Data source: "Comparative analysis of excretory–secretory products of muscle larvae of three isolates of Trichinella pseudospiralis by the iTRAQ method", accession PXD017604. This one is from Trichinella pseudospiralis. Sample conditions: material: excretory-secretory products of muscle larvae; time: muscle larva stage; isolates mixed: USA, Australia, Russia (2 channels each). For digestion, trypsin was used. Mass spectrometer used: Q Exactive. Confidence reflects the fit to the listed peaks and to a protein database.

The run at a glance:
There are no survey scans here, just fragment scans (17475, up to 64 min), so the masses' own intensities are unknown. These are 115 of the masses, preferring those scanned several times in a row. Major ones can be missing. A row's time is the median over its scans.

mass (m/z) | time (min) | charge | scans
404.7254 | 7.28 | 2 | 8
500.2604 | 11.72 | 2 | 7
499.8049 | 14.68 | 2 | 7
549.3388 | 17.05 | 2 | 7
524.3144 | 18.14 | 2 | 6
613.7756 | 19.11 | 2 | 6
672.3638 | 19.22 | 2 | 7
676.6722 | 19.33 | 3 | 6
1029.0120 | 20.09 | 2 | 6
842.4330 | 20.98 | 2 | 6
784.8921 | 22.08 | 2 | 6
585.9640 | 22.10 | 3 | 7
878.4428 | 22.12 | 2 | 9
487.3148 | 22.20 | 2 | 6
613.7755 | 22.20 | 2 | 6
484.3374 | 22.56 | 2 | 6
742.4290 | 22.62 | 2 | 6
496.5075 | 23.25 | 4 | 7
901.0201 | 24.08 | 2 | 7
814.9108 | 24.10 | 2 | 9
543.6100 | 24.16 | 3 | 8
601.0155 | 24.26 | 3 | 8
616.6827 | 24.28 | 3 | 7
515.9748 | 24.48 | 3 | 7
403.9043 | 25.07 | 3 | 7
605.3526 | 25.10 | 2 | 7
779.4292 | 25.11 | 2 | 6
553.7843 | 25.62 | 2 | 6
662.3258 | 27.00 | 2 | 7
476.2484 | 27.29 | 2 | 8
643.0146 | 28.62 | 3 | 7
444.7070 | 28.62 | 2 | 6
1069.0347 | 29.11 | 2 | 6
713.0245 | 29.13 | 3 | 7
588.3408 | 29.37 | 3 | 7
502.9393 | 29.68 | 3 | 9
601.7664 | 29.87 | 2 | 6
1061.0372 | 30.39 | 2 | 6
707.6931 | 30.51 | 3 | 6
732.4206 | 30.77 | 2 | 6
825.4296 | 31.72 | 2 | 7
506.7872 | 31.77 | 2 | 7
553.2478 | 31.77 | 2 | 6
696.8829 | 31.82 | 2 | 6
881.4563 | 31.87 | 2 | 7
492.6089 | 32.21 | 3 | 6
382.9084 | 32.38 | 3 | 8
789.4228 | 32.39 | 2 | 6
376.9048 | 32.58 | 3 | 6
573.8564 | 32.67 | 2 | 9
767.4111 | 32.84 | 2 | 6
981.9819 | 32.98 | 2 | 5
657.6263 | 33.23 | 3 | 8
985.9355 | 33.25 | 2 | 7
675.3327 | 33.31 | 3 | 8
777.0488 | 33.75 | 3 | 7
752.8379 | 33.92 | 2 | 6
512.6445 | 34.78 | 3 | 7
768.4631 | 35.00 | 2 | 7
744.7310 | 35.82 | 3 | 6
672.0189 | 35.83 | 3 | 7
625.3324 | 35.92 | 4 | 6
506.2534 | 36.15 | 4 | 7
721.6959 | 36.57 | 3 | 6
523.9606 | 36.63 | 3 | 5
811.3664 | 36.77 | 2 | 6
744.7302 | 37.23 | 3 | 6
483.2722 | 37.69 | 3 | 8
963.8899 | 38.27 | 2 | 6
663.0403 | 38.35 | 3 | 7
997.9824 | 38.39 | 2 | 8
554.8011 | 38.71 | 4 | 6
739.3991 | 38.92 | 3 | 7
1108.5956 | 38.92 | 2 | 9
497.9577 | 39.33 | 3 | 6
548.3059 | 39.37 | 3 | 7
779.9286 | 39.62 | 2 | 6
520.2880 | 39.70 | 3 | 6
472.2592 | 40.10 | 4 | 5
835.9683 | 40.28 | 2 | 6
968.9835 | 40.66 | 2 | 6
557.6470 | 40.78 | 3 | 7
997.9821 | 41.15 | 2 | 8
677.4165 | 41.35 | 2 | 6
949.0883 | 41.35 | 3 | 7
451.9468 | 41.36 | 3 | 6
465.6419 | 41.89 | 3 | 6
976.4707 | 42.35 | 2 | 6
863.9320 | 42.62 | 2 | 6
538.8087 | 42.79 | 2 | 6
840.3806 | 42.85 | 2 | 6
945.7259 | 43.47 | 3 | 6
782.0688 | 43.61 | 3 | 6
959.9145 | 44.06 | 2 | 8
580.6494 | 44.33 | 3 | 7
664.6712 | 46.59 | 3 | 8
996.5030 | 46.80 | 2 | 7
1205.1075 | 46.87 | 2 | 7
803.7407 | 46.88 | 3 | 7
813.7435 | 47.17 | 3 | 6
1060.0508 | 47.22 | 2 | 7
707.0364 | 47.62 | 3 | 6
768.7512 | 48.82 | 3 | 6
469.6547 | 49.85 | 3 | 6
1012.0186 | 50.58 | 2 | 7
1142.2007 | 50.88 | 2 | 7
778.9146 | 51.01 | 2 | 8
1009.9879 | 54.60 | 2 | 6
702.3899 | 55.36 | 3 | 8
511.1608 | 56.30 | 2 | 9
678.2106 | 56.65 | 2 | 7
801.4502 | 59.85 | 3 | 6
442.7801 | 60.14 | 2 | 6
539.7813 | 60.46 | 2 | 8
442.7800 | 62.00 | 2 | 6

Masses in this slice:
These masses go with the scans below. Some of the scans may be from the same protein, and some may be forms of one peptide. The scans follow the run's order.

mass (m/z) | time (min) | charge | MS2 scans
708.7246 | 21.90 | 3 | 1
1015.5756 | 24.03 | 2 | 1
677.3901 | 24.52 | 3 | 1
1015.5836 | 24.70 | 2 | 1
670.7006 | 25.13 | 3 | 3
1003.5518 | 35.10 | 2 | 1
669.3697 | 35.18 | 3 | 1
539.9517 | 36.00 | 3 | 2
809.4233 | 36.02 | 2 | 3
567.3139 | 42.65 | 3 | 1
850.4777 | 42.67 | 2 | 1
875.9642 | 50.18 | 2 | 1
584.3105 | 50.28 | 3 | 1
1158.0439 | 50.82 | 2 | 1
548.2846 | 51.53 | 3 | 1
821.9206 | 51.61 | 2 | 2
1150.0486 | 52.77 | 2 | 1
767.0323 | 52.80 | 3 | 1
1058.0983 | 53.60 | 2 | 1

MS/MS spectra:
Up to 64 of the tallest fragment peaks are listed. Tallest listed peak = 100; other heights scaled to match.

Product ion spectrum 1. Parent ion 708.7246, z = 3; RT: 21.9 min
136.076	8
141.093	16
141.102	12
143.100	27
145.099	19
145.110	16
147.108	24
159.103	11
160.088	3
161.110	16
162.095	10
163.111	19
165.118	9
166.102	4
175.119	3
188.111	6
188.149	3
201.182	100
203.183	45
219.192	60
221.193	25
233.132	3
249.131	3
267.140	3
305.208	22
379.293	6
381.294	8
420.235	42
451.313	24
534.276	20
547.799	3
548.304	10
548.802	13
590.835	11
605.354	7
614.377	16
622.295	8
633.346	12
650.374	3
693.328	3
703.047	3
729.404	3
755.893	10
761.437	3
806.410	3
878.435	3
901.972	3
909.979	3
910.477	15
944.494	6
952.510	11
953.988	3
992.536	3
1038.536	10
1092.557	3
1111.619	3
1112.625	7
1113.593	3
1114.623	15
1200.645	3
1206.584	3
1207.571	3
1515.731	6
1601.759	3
Plausible peptides:
#1 [+304.2054]-DNVK[+304.2054]DTNDYK[+304.2054]	secure
Fragment ions: imm. Y 136.08 | intact tag 305.21 | b1 420.24 | y1 451.31 | b2 534.28 | b5^2+ 590.84 | a3 605.35 | y2 614.38 | b3 633.35 | precursor-NH3^3+ 703.05 | y3 729.40 | b8^2+ 755.89 | NVK[+304.2054]D internal 761.44 | y5 944.49

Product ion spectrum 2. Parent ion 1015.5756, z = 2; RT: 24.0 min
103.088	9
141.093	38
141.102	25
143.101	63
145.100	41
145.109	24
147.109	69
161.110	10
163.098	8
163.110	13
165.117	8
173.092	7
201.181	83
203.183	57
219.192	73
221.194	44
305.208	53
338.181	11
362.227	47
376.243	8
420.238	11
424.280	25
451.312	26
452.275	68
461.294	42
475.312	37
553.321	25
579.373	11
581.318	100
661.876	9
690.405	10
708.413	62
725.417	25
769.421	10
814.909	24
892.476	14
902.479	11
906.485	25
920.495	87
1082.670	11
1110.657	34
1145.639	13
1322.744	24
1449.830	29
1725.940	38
Plausible peptides:
#1 [+304.2054]-FEPK[+304.2054]PN[+0.9840]EQK[+304.2054]	probable
Fragment ions: intact tag 305.21 | a1 424.28 | y1 451.31 | b1 452.28 | a2 553.32 | y2 579.37 | b2 581.32 | b6^2+ 661.88 | y3-H2O 690.41 | y3 708.41 | y7^2+ 725.42 | y5-H2O 902.48 | y5 920.50 | a4 1082.67 | b4 1110.66 | b6 1322.74 | y7 1449.83

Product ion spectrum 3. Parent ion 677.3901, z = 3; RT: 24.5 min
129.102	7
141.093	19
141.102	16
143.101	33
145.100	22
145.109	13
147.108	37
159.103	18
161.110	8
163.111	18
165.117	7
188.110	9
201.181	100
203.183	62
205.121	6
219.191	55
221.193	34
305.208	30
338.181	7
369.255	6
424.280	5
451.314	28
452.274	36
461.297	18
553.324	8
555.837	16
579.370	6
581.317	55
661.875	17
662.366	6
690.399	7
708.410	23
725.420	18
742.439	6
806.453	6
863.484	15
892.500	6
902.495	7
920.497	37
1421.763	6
Same neutral mass as scan 2, in a different charge state and at about the same time. Recurring here: that scan's b1, b2, b6^2+, y1, y2, y3, y5 and y7^2+.
Plausible peptides:
#1 [+304.2054]-FEPK[+304.2054]PN[+0.9840]EQK[+304.2054]	secure
Fragment ions: intact tag 305.21 | a1 424.28 | y1 451.31 | b1 452.27 | a2 553.32 | b4^2+ 555.84 | y2 579.37 | b2 581.32 | b6^2+ 661.88 | y3-H2O 690.40 | y3 708.41 | y7^2+ 725.42 | y5 920.50

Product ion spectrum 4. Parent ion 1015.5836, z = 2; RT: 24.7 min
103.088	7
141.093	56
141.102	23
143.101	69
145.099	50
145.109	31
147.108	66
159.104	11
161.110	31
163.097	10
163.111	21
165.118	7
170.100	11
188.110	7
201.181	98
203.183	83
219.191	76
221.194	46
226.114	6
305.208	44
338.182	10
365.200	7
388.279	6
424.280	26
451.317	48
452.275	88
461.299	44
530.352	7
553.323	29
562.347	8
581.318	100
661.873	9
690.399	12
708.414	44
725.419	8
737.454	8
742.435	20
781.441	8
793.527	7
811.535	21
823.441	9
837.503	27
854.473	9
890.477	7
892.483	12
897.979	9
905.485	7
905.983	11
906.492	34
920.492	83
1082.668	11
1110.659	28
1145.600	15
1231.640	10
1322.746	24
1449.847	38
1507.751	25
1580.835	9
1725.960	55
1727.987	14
Same neutral mass as scan 3, at another charge and at about the same time. The peaks in common include that scan's b1, b2, b6^2+, y1, y3, y5 and y7^2+.
Plausible peptides:
#1 [+304.2054]-FEPK[+304.2054]PN[+0.9840]EQK[+304.2054]	secure
Fragment ions: intact tag 305.21 | a1 424.28 | y1 451.32 | b1 452.28 | a2 553.32 | y2-NH3 562.35 | b2 581.32 | b6^2+ 661.87 | y3-H2O 690.40 | y3 708.41 | y7^2+ 725.42 | PK[+304.2054]PN[+0.9840] internal 742.44 | b8-H2O^2+ 781.44 | y4 823.44 | y5 920.49 | a4 1082.67 | b4 1110.66 | b6 1322.75 | y7 1449.85

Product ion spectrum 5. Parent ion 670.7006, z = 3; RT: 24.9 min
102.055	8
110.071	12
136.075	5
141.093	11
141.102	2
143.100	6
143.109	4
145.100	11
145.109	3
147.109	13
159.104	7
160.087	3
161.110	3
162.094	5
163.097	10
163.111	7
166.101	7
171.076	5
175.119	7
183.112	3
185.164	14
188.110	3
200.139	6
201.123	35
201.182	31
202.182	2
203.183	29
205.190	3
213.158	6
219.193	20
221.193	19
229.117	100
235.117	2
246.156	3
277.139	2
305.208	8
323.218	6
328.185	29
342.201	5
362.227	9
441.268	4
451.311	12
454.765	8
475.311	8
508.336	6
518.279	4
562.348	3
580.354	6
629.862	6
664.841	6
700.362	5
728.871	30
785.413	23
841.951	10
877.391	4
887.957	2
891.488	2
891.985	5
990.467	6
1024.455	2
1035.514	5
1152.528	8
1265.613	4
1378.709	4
Plausible peptides:
#1 VEVILGAHRPNEDEK[+304.2054]	secure
Fragment ions: imm. E 102.06 | imm. H 110.07 | VI-CO internal 185.16 | a2 201.12 | VI internal 213.16 | b2 229.12 | b3 328.19 | EVI internal 342.20 | b4 441.27 | y1 451.31 | y2-H2O 562.35 | y2 580.35 | y8^2+ 664.84 | y9^2+ 700.36 | y10^2+ 728.87 | y11^2+ 785.41 | y12^2+ 841.95 | y13^2+ 891.49 | y6 1035.51

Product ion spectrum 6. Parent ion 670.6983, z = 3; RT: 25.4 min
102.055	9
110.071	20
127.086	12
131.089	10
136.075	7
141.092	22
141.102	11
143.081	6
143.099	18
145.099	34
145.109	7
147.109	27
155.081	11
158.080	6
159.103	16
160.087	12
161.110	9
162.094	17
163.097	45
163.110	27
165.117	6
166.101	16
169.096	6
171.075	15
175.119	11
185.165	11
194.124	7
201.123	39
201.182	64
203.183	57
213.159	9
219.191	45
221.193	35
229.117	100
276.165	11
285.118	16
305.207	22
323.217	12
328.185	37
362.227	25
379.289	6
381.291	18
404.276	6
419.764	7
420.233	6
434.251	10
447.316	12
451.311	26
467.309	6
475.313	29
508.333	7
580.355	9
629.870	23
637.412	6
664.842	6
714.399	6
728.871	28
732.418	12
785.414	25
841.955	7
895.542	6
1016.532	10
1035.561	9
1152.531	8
Same precursor as scan 5 and at about the same time. The peaks in common include scan 5's b2, b3, y1, y2, y8^2+, y10^2+, y11^2+ and y12^2+.
Plausible peptides:
#1 VEVILGAHRPNEDEK[+304.2054]	secure
Fragment ions: imm. E 102.06 | imm. H 110.07 | a2 201.12 | b2 229.12 | b3 328.19 | y1 451.31 | y2 580.36 | y8^2+ 664.84 | y10^2+ 728.87 | y11^2+ 785.41 | y12^2+ 841.96

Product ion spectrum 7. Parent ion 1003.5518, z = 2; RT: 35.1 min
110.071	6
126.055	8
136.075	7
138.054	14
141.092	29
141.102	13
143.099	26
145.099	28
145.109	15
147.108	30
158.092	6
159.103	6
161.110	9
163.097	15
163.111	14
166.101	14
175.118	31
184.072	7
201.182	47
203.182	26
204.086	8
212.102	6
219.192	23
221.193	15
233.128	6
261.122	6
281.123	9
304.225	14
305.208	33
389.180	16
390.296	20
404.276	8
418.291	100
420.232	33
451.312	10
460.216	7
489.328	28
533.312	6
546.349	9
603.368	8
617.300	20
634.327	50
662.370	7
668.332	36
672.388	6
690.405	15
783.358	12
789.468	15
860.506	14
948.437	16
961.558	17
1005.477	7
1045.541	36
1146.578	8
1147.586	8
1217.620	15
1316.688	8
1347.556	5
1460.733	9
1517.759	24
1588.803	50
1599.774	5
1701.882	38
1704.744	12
Plausible peptides:
#1 [+304.2054]-IAGGSVATPNSIPYQAR	secure
Fragment ions: imm. Y 136.08 | y1-NH3 158.09 | y1 175.12 | PN internal 212.10 | PY-CO internal 233.13 | PY internal 261.12 | intact tag 305.21 | PYQ internal 389.18 | a1 390.30 | b1 418.29 | PYQA internal 460.22 | b2 489.33 | b3 546.35 | b4 603.37 | y5-NH3 617.30 | y5 634.33 | b5-H2O 672.39 | b5 690.41 | b6 789.47 | b7 860.51 | b8 961.56 | y9 1045.54 | y10 1146.58 | y10 M+1 1147.59 | y11 1217.62 | y12 1316.69 | y14 1460.73 | y15 1517.76 | y16 1588.80

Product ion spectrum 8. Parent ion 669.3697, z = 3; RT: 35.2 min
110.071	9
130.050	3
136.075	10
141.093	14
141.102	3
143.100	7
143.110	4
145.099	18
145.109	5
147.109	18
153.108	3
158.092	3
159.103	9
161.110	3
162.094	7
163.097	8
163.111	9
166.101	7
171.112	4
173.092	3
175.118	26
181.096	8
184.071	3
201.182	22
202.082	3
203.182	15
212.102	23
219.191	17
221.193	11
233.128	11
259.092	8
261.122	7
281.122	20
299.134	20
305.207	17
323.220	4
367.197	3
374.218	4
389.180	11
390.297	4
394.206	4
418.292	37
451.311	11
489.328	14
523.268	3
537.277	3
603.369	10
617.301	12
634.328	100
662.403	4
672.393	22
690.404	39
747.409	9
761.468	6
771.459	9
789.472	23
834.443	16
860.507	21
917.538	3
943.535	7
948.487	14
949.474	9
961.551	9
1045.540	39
The same neutral mass as scan 7, at another charge and at about the same time. Recurring here: that scan's b4, b5, b6, b7, b8, y1, y5 and y9.
Plausible peptides:
#1 [+304.2054]-IAGGSVATPNSIPYQAR	secure
Fragment ions: imm. Y 136.08 | y1-NH3 158.09 | VA internal 171.11 | AT internal 173.09 | y1 175.12 | NS-H2O internal 184.07 | NS internal 202.08 | PN internal 212.10 | PY-CO internal 233.13 | PY internal 261.12 | PNS-H2O internal 281.12 | PNS internal 299.13 | y3 374.22 | PYQ internal 389.18 | a1 390.30 | b1 418.29 | b2 489.33 | y9^2+ 523.27 | y4 537.28 | b4 603.37 | y5-NH3 617.30 | y5 634.33 | b5-H2O 672.39 | b5 690.40 | y6 747.41 | b6-H2O 771.46 | b6 789.47 | y7 834.44 | b7 860.51 | b8-H2O 943.54 | y8 948.49 | b8 961.55 | y9 1045.54

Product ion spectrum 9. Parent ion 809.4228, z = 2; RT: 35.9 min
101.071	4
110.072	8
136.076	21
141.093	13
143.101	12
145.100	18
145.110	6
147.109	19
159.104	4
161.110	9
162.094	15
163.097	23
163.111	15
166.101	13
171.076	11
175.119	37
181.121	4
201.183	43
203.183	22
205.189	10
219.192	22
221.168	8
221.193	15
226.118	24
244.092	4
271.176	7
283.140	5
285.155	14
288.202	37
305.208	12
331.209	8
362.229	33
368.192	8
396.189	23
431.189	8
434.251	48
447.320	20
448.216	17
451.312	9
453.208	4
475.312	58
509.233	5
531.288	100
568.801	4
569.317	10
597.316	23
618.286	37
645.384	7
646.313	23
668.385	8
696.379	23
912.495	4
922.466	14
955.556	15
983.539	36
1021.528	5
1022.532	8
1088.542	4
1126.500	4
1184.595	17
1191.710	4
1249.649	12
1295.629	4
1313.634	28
Plausible peptides:
#1 [+304.2054]-EYVIYN[+0.9840]NEIR	secure
Fragment ions: imm. Y 136.08 | y1 175.12 | y2-NH3 271.18 | y2 288.20 | y6-H2O^2+ 396.19 | b1 434.25 | y4 531.29 | a2 569.32 | b2 597.32 | y5 646.31 | a3 668.39 | b3 696.38 | y7 922.47 | y8 1021.53 | y9 1184.60 | b8-NH3 1313.63

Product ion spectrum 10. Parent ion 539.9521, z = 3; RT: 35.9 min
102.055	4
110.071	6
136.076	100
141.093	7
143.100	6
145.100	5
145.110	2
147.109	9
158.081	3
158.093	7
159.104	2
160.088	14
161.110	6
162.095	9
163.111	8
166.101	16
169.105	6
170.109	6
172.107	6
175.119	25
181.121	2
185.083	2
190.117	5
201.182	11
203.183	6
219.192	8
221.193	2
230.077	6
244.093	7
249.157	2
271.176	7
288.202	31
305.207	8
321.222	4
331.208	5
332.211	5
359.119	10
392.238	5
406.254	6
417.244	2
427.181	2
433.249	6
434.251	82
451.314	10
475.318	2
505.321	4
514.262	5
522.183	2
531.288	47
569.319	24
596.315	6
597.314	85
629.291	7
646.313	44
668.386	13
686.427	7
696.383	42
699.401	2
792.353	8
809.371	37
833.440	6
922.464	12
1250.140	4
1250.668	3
The same neutral mass as scan 9, at another charge and at about the same time. Recurring here: that scan's b1, b2, b3, y1, y2, y4, y5 and y7.
Plausible peptides:
#1 [+304.2054]-EYVIYN[+0.9840]NEIR	secure
Fragment ions: imm. E 102.06 | imm. Y 136.08 | y1-NH3 158.09 | y1 175.12 | N[+0.9840]N internal 230.08 | NE internal 244.09 | y2-NH3 271.18 | y2 288.20 | N[+0.9840]NE internal 359.12 | a1 406.25 | y3 417.24 | b1 434.25 | y4-NH3 514.26 | YN[+0.9840]NE internal 522.18 | y4 531.29 | a2 569.32 | b2 597.31 | y5-NH3 629.29 | y5 646.31 | a3 668.39 | b3 696.38 | y6-NH3 792.35 | y6 809.37 | y7 922.46

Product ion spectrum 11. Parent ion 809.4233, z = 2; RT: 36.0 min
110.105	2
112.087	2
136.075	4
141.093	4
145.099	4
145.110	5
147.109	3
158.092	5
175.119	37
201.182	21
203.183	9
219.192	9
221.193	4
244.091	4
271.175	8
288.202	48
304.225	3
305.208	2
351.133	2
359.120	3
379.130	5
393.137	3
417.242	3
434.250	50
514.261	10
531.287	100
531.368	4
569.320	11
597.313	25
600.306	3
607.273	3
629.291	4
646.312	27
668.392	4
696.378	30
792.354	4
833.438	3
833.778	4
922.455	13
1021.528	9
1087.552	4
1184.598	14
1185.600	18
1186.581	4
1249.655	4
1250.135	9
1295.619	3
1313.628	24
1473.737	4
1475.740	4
Same precursor as scan 9 and at about the same time. Recurring here: scan 9's b3, y1, y2, y4, y5, y7, y8 and y9.
Plausible peptides:
#1 [+304.2054]-EYVIYN[+0.9840]NEIR	secure
Fragment ions: imm. R-NH3 112.09 | imm. Y 136.08 | y1-NH3 158.09 | y1 175.12 | NE internal 244.09 | y2-NH3 271.18 | y2 288.20 | intact tag 305.21 | N[+0.9840]NE internal 359.12 | YN[+0.9840]N internal 393.14 | y3 417.24 | b1 434.25 | y4-NH3 514.26 | y4 531.29 | a2 569.32 | b2 597.31 | y5-NH3 629.29 | y5 646.31 | a3 668.39 | b3 696.38 | y6-NH3 792.35 | y7 922.46 | y8 1021.53 | b6 1087.55 | y9 1184.60 | y9 M+1 1185.60 | b8-NH3 1313.63

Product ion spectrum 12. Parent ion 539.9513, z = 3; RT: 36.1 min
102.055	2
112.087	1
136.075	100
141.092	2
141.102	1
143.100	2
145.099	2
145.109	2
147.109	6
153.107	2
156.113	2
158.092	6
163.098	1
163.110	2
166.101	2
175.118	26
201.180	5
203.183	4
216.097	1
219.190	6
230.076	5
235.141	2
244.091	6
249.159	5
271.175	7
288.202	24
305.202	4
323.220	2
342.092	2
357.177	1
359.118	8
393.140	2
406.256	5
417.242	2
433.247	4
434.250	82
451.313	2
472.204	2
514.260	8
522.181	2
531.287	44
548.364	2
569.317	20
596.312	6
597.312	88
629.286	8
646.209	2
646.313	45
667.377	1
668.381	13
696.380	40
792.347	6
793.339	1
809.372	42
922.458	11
Same neutral mass as scan 11, in a different charge state and at about the same time. Shared peaks include scan 11's b2, b3, y1, y2, y3, y4, y5 and y7.
Plausible peptides:
#1 [+304.2054]-EYVIYN[+0.9840]NEIR	secure
Fragment ions: imm. E 102.06 | imm. R-NH3 112.09 | imm. Y 136.08 | y1-NH3 158.09 | y1 175.12 | NE-CO internal 216.10 | N[+0.9840]N internal 230.08 | NE internal 244.09 | y2-NH3 271.18 | y2 288.20 | NEI internal 357.18 | N[+0.9840]NE internal 359.12 | YN[+0.9840]N internal 393.14 | a1 406.26 | y3 417.24 | b1 434.25 | N[+0.9840]NEI internal 472.20 | y4-NH3 514.26 | YN[+0.9840]NE internal 522.18 | y4 531.29 | a2 569.32 | b2 597.31 | y5-NH3 629.29 | y5 646.31 | a3 668.38 | b3 696.38 | y6-NH3 792.35 | y6 809.37 | y7 922.46

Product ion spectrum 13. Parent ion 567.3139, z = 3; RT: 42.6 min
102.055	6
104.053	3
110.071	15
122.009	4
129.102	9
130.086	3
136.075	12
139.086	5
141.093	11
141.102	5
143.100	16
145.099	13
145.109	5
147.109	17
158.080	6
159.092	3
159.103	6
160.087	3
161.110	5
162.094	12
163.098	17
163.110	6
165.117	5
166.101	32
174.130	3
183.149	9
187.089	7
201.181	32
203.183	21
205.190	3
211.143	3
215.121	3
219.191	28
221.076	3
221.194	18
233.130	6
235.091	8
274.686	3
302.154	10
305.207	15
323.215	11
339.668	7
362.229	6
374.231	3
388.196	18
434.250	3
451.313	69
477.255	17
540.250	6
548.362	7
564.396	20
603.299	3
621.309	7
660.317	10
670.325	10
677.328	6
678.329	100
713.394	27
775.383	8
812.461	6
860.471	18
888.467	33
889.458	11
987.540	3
Plausible peptides:
#1 [+304.2054]-GDSGGPLVC[+45.9877]LK[+304.2054]	secure
Fragment ions: b1 362.23 | y1 451.31 | b2 477.26 | y2 564.40 | b4-H2O 603.30 | b4 621.31 | b5-H2O 660.32 | b5 678.33 | y3 713.39 | b6 775.38 | y4 812.46 | a7 860.47 | b7 888.47 | b8 987.54

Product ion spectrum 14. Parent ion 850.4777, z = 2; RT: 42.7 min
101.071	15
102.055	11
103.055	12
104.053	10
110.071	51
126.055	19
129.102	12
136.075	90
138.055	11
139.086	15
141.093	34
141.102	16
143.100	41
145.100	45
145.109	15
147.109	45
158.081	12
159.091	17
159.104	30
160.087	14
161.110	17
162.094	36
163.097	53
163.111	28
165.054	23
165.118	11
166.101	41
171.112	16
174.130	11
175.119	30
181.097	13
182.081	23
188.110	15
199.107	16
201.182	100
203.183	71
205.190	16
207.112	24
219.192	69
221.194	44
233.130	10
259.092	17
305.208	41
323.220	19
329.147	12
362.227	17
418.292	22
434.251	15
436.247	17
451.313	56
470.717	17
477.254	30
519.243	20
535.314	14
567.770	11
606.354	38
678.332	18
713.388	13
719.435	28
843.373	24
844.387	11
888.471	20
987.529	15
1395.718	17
Same neutral mass as scan 13, in a different charge state and at about the same time. The peaks in common include that scan's b1, b2, b5, b7, b8, y1 and y3.
Plausible peptides:
#1 [+304.2054]-GDSGGPLVC[+45.9877]LK[+304.2054]	uncertain
Fragment ions: intact tag 305.21 | b1 362.23 | y1 451.31 | b2 477.25 | b5 678.33 | y3 713.39 | b7 888.47 | b8 987.53

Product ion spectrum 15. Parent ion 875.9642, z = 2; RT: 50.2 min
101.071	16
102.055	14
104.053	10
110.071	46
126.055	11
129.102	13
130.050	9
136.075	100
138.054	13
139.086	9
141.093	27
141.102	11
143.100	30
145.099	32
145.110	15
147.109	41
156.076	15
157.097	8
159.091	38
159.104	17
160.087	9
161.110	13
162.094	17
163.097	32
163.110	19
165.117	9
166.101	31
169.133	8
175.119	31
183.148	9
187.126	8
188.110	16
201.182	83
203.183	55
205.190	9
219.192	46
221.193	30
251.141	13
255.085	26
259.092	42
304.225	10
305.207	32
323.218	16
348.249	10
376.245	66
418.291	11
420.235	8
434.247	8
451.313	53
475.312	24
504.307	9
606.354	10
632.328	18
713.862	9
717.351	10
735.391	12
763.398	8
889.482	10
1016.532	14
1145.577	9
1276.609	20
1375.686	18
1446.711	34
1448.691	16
Plausible peptides:
#1 [+304.2054]-AVMEWIQQSAQR	secure
Fragment ions: imm. Q 101.07 | imm. E 102.06 | imm. M 104.05 | imm. W 159.09 | y1 175.12 | a1 348.25 | b1 376.25 | b2 475.31 | b3 606.35 | y6 717.35 | b4 735.39 | y8 1016.53 | y9 1145.58 | y10 1276.61 | y11 1375.69

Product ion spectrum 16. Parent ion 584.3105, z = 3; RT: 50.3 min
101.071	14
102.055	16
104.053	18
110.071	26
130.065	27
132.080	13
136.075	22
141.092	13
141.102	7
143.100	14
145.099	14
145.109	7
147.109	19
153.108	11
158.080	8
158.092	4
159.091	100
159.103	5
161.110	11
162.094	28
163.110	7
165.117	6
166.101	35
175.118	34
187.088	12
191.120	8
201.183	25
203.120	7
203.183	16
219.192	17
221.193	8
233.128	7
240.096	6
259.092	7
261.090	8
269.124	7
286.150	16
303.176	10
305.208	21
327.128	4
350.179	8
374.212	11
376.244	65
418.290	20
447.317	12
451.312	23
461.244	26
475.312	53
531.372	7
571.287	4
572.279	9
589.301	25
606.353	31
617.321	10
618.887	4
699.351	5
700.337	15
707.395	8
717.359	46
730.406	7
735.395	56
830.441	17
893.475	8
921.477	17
Same neutral mass as scan 15, in a different charge state and at about the same time. Recurring here: that scan's b1, b2, b3, b4, y1 and y6.
Plausible peptides:
#1 [+304.2054]-AVMEWIQQSAQR	secure
Fragment ions: imm. Q 101.07 | imm. E 102.06 | imm. M 104.05 | y1-NH3 158.09 | imm. W 159.09 | y1 175.12 | ME internal 261.09 | y2-NH3 286.15 | y2 303.18 | intact tag 305.21 | y6-H2O^2+ 350.18 | y3 374.21 | b1 376.24 | a2 447.32 | y4 461.24 | b2 475.31 | y5-H2O 571.29 | y5-NH3 572.28 | y5 589.30 | b3 606.35 | y6-H2O 699.35 | y6-NH3 700.34 | y6 717.36 | b4 735.40 | y7 830.44 | a5 893.48 | b5 921.48

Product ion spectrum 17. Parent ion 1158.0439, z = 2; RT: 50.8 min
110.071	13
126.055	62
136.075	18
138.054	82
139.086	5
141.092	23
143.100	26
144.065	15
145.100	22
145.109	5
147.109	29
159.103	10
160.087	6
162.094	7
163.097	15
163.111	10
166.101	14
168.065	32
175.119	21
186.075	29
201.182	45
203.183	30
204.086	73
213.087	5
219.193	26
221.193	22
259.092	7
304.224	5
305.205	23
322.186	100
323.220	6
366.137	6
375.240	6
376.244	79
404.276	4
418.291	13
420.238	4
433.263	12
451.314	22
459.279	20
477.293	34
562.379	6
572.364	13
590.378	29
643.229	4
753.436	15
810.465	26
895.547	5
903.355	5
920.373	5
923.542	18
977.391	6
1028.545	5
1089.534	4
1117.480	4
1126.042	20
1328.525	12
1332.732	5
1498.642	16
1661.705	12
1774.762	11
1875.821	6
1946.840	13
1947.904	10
Plausible peptides:
#1 [+304.2054]-ATLYGITSYGPPM[+15.9949]C[+45.9877]GDFR	secure
Fragment ions: imm. Y 136.08 | y1 175.12 | y2 322.19 | b1 376.24 | b2-H2O 459.28 | b2 477.29 | a3 562.38 | b3-H2O 572.36 | b3 590.38 | y5 643.23 | b4 753.44 | b5 810.47 | a6 895.55 | y8-CH4SO 920.37 | b6 923.54 | y9-CH4SO 977.39 | precursor-CH4SO^2+ 1126.04 | y12-CH4SO 1328.53 | y14-CH4SO 1498.64 | y15-CH4SO 1661.71 | y17-CH4SO 1875.82

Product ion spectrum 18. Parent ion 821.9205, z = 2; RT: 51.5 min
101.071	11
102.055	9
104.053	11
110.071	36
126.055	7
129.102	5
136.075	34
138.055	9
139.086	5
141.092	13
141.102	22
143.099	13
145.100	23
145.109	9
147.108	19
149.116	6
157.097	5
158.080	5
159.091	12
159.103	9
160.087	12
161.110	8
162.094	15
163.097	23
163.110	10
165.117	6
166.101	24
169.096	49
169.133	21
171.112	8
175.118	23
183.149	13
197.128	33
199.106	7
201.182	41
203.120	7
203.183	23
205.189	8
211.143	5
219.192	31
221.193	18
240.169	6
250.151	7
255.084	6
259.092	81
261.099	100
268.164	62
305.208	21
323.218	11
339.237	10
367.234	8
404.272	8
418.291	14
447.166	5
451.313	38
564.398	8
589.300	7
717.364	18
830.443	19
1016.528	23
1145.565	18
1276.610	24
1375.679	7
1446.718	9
Relative to scan 16, the neutral mass is about 108.08 Da lighter. The peaks in common include that scan's y1, y5, y6 and y7. Shifted by that mass: that scan's b1 to 268.16 (b3 here), b2 to 367.23 (b4 here).
Plausible peptides:
#1 VPAVMEWIQQSAQR	secure
Fragment ions: imm. Q 101.07 | imm. E 102.06 | imm. M 104.05 | imm. W 159.09 | a2 169.13 | y1 175.12 | b2 197.13 | a3 240.17 | b3-H2O 250.15 | b3 268.16 | a4 339.24 | b4 367.23 | MEW internal 447.17 | y5 589.30 | y6 717.36 | y7 830.44 | y8 1016.53 | y9 1145.57 | y10 1276.61 | y11 1375.68 | y12 1446.72

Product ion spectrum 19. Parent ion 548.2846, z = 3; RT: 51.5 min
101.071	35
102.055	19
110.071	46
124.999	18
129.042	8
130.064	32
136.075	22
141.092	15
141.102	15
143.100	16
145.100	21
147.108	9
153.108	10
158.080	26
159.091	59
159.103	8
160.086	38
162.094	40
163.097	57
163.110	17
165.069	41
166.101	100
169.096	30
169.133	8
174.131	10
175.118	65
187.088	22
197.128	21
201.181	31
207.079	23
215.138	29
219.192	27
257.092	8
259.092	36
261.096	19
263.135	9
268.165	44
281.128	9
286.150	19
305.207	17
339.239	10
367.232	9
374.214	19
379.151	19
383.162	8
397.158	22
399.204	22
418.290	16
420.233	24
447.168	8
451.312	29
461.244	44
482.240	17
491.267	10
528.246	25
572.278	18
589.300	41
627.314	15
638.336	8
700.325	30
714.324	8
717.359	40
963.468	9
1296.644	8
Same neutral mass as scan 18, in a different charge state and at about the same time. Shared peaks include that scan's b2, b3, b4, y1, y5 and y6.
Plausible peptides:
#1 VPAVMEWIQQSAQR	secure
Fragment ions: imm. Q 101.07 | imm. E 102.06 | imm. W 159.09 | a2 169.13 | y1 175.12 | b2 197.13 | b3 268.17 | y2-NH3 286.15 | a4 339.24 | b4 367.23 | y3 374.21 | PAVM internal 399.20 | MEW internal 447.17 | y4 461.24 | PAVME internal 528.25 | y5-NH3 572.28 | y5 589.30 | b6 627.31 | y6-NH3 700.33 | PAVMEW internal 714.32 | y6 717.36

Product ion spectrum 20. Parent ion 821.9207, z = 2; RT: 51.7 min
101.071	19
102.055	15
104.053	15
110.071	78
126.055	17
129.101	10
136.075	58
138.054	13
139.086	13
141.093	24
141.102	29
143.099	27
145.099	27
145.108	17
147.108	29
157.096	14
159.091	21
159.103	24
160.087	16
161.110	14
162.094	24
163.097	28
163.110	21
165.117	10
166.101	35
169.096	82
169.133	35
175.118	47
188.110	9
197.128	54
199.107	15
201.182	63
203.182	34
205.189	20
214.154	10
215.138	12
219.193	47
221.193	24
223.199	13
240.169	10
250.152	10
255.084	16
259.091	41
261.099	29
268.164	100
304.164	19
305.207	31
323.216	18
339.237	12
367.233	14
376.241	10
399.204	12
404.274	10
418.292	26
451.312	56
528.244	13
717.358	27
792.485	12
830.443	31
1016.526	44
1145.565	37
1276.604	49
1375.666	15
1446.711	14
The same precursor as scan 18 and at about the same time. Recurring here: that scan's y1, y6, y7, y8, y9, y10, y11 and y12.
Plausible peptides:
#1 VPAVMEWIQQSAQR	secure
Fragment ions: imm. Q 101.07 | imm. E 102.06 | imm. M 104.05 | imm. W 159.09 | a2 169.13 | y1 175.12 | b2 197.13 | a3 240.17 | b3-H2O 250.15 | b3 268.16 | a4 339.24 | b4 367.23 | PAVM internal 399.20 | PAVME internal 528.24 | y6 717.36 | y7 830.44 | y8 1016.53 | y9 1145.57 | y10 1276.60 | y11 1375.67 | y12 1446.71

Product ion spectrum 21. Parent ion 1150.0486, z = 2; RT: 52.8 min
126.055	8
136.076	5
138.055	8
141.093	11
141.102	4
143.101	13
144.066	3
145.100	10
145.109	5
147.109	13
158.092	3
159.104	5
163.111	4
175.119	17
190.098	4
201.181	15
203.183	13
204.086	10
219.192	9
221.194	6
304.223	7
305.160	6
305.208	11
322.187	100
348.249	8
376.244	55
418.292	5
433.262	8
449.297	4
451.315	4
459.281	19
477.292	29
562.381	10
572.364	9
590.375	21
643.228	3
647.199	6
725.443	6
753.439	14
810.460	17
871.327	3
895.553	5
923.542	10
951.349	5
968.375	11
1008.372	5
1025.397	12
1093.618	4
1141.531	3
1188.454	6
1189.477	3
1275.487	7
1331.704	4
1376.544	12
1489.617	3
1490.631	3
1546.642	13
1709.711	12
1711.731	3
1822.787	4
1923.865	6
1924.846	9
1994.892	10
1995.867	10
Relative to scan 17, the neutral mass is about 15.99 Da lighter. The peaks in common include scan 17's b2, b3, b4, b5, b6, y1, y2 and y5.
Plausible peptides:
#1 [+304.2054]-ATLYGITSYGPPMC[+45.9877]GDFR	secure
Fragment ions: imm. Y 136.08 | y1-NH3 158.09 | y1 175.12 | y2-NH3 305.16 | y2 322.19 | a1 348.25 | b1 376.24 | a2 449.30 | b2-H2O 459.28 | b2 477.29 | a3 562.38 | b3-H2O 572.36 | b3 590.38 | y5 643.23 | PPMC[+45.9877]GD internal 647.20 | a4 725.44 | b4 753.44 | b5 810.46 | y7 871.33 | a6 895.55 | b6 923.54 | y8-NH3 951.35 | y8 968.38 | y9-NH3 1008.37 | y9 1025.40 | b8-H2O 1093.62 | precursor-NH3^2+ 1141.53 | y10 1188.45 | y11 1275.49 | b10 1331.70 | y12 1376.54 | y13 1489.62 | y13 M+1 1490.63 | y14 1546.64 | y15 1709.71 | y16 1822.79 | y17 1923.87

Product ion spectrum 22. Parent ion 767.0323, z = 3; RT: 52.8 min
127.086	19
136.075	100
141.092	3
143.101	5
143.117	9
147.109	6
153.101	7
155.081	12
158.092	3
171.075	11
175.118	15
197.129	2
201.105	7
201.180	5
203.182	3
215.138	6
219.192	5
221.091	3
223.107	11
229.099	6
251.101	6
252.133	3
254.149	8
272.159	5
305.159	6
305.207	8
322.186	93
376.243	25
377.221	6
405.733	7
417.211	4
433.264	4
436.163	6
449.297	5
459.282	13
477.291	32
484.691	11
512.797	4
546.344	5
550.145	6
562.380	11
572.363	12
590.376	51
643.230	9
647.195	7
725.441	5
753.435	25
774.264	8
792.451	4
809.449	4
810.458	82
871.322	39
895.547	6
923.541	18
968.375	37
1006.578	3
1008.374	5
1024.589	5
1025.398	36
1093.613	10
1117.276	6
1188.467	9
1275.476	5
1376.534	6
The same neutral mass as scan 21, in a different charge state and at about the same time. Recurring here: that scan's y2, y5, y7, y8, y9, y10, y11 and y12.
Plausible peptides:
#1 [+304.2054]-ATLYGITSYGPPMC[+45.9877]GDFR	secure
Fragment ions: GP-CO internal 127.09 | imm. Y 136.08 | GP internal 155.08 | y1-NH3 158.09 | y1 175.12 | TL-H2O internal 197.13 | PM-CO internal 201.11 | TL internal 215.14 | YG internal 221.09 | SY-CO internal 223.11 | PM internal 229.10 | SY internal 251.10 | GPP internal 252.13 | GIT-H2O internal 254.15 | GIT internal 272.16 | y2-NH3 305.16 | intact tag 305.21 | y2 322.19 | b1 376.24 | y7^2+ 436.16 | a2 449.30 | b2-H2O 459.28 | b2 477.29 | y8^2+ 484.69 | PMC[+45.9877]GD internal 550.15 | a3 562.38 | b3-H2O 572.36 | b3 590.38 | y5 643.23 | PPMC[+45.9877]GD internal 647.20 | a4 725.44 | b4 753.44 | y6 774.26 | b5-H2O 792.45 | b5 810.46 | y7 871.32 | a6 895.55 | b6 923.54 | y8 968.38 | b7-H2O 1006.58 | y9-NH3 1008.37 | b7 1024.59 | y9 1025.40 | b8-H2O 1093.61 | y10 1188.47 | y11 1275.48 | y12 1376.53

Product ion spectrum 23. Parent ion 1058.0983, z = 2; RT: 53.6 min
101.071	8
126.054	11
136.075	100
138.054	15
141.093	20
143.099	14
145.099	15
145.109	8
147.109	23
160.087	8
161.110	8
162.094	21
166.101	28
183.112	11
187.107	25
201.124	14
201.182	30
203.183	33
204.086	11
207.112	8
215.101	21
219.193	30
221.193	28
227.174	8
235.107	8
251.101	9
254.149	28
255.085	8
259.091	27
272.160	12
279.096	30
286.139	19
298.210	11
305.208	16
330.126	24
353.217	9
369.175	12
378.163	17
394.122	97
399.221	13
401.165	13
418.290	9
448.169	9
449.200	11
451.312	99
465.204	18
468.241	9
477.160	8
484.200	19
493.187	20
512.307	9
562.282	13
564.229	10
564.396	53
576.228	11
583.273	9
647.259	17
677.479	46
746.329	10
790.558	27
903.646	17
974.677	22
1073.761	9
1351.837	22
Plausible peptides:
#1 YDDVATVYDVALILLK[+304.2054]	secure
Fragment ions: imm. Y 136.08 | DV-CO internal 187.11 | DV internal 215.10 | LI internal 227.17 | a2 251.10 | VAT-H2O internal 254.15 | VAT internal 272.16 | b2 279.10 | DVA internal 286.14 | ALI internal 298.21 | intact tag 305.21 | DDV internal 330.13 | VYD internal 378.16 | b3 394.12 | DVAL internal 399.22 | DDVA internal 401.17 | YDVA internal 449.20 | y1 451.31 | b4 493.19 | b5 564.23 | y2 564.40 | b6-H2O 647.26 | y3 677.48 | b7-H2O 746.33 | y4 790.56 | y5 903.65 | y6 974.68 | y7 1073.76 | y9 1351.84

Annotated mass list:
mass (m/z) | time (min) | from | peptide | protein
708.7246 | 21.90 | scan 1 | [+304.2054]-DNVK[+304.2054]DTNDYK[+304.2054] | a variant or close relative of CELA1
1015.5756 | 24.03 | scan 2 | [+304.2054]-FEPK[+304.2054]PN[+0.9840]EQK[+304.2054] | a variant or close relative of CELA1
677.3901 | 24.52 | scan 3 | [+304.2054]-FEPK[+304.2054]PN[+0.9840]EQK[+304.2054] | a variant or close relative of CELA1
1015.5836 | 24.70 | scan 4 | [+304.2054]-FEPK[+304.2054]PN[+0.9840]EQK[+304.2054] | a variant or close relative of CELA1
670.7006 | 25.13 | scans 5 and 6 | VEVILGAHRPNEDEK[+304.2054] | CELA1
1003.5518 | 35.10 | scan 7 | [+304.2054]-IAGGSVATPNSIPYQAR | CELA1
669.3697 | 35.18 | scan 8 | [+304.2054]-IAGGSVATPNSIPYQAR | CELA1
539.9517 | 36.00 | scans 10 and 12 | [+304.2054]-EYVIYN[+0.9840]NEIR | CELA1
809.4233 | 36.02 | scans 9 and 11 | [+304.2054]-EYVIYN[+0.9840]NEIR | CELA1
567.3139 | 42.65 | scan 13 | [+304.2054]-GDSGGPLVC[+45.9877]LK[+304.2054] | CELA1
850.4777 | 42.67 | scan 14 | [+304.2054]-GDSGGPLVC[+45.9877]LK[+304.2054] (uncertain) | CELA1, if the peptide is right
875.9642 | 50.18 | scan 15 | [+304.2054]-AVMEWIQQSAQR | a variant or close relative of CELA1
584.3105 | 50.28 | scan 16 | [+304.2054]-AVMEWIQQSAQR | a variant or close relative of CELA1
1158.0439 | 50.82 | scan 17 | [+304.2054]-ATLYGITSYGPPM[+15.9949]C[+45.9877]GDFR | a variant or close relative of CELA1
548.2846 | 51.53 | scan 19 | VPAVMEWIQQSAQR | a variant or close relative of CELA1
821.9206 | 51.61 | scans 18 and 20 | VPAVMEWIQQSAQR | a variant or close relative of CELA1
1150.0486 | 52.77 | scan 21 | [+304.2054]-ATLYGITSYGPPMC[+45.9877]GDFR | a variant or close relative of CELA1
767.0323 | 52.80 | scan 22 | [+304.2054]-ATLYGITSYGPPMC[+45.9877]GDFR | a variant or close relative of CELA1
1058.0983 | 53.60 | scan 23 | YDDVATVYDVALILLK[+304.2054] | CELA1

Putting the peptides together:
- Scans 1, 2, 3, 4, 5, 6, 7, 8, 9, 10, 11, 12, 13, 15, 16, 17, 18, 19, 20, 21, 22 and 23: 10 peptides of Chymotrypsin-like elastase family member 1 (CELA1, A0A0V1KF50) or of its close relatives. Scan 14 may belong here too.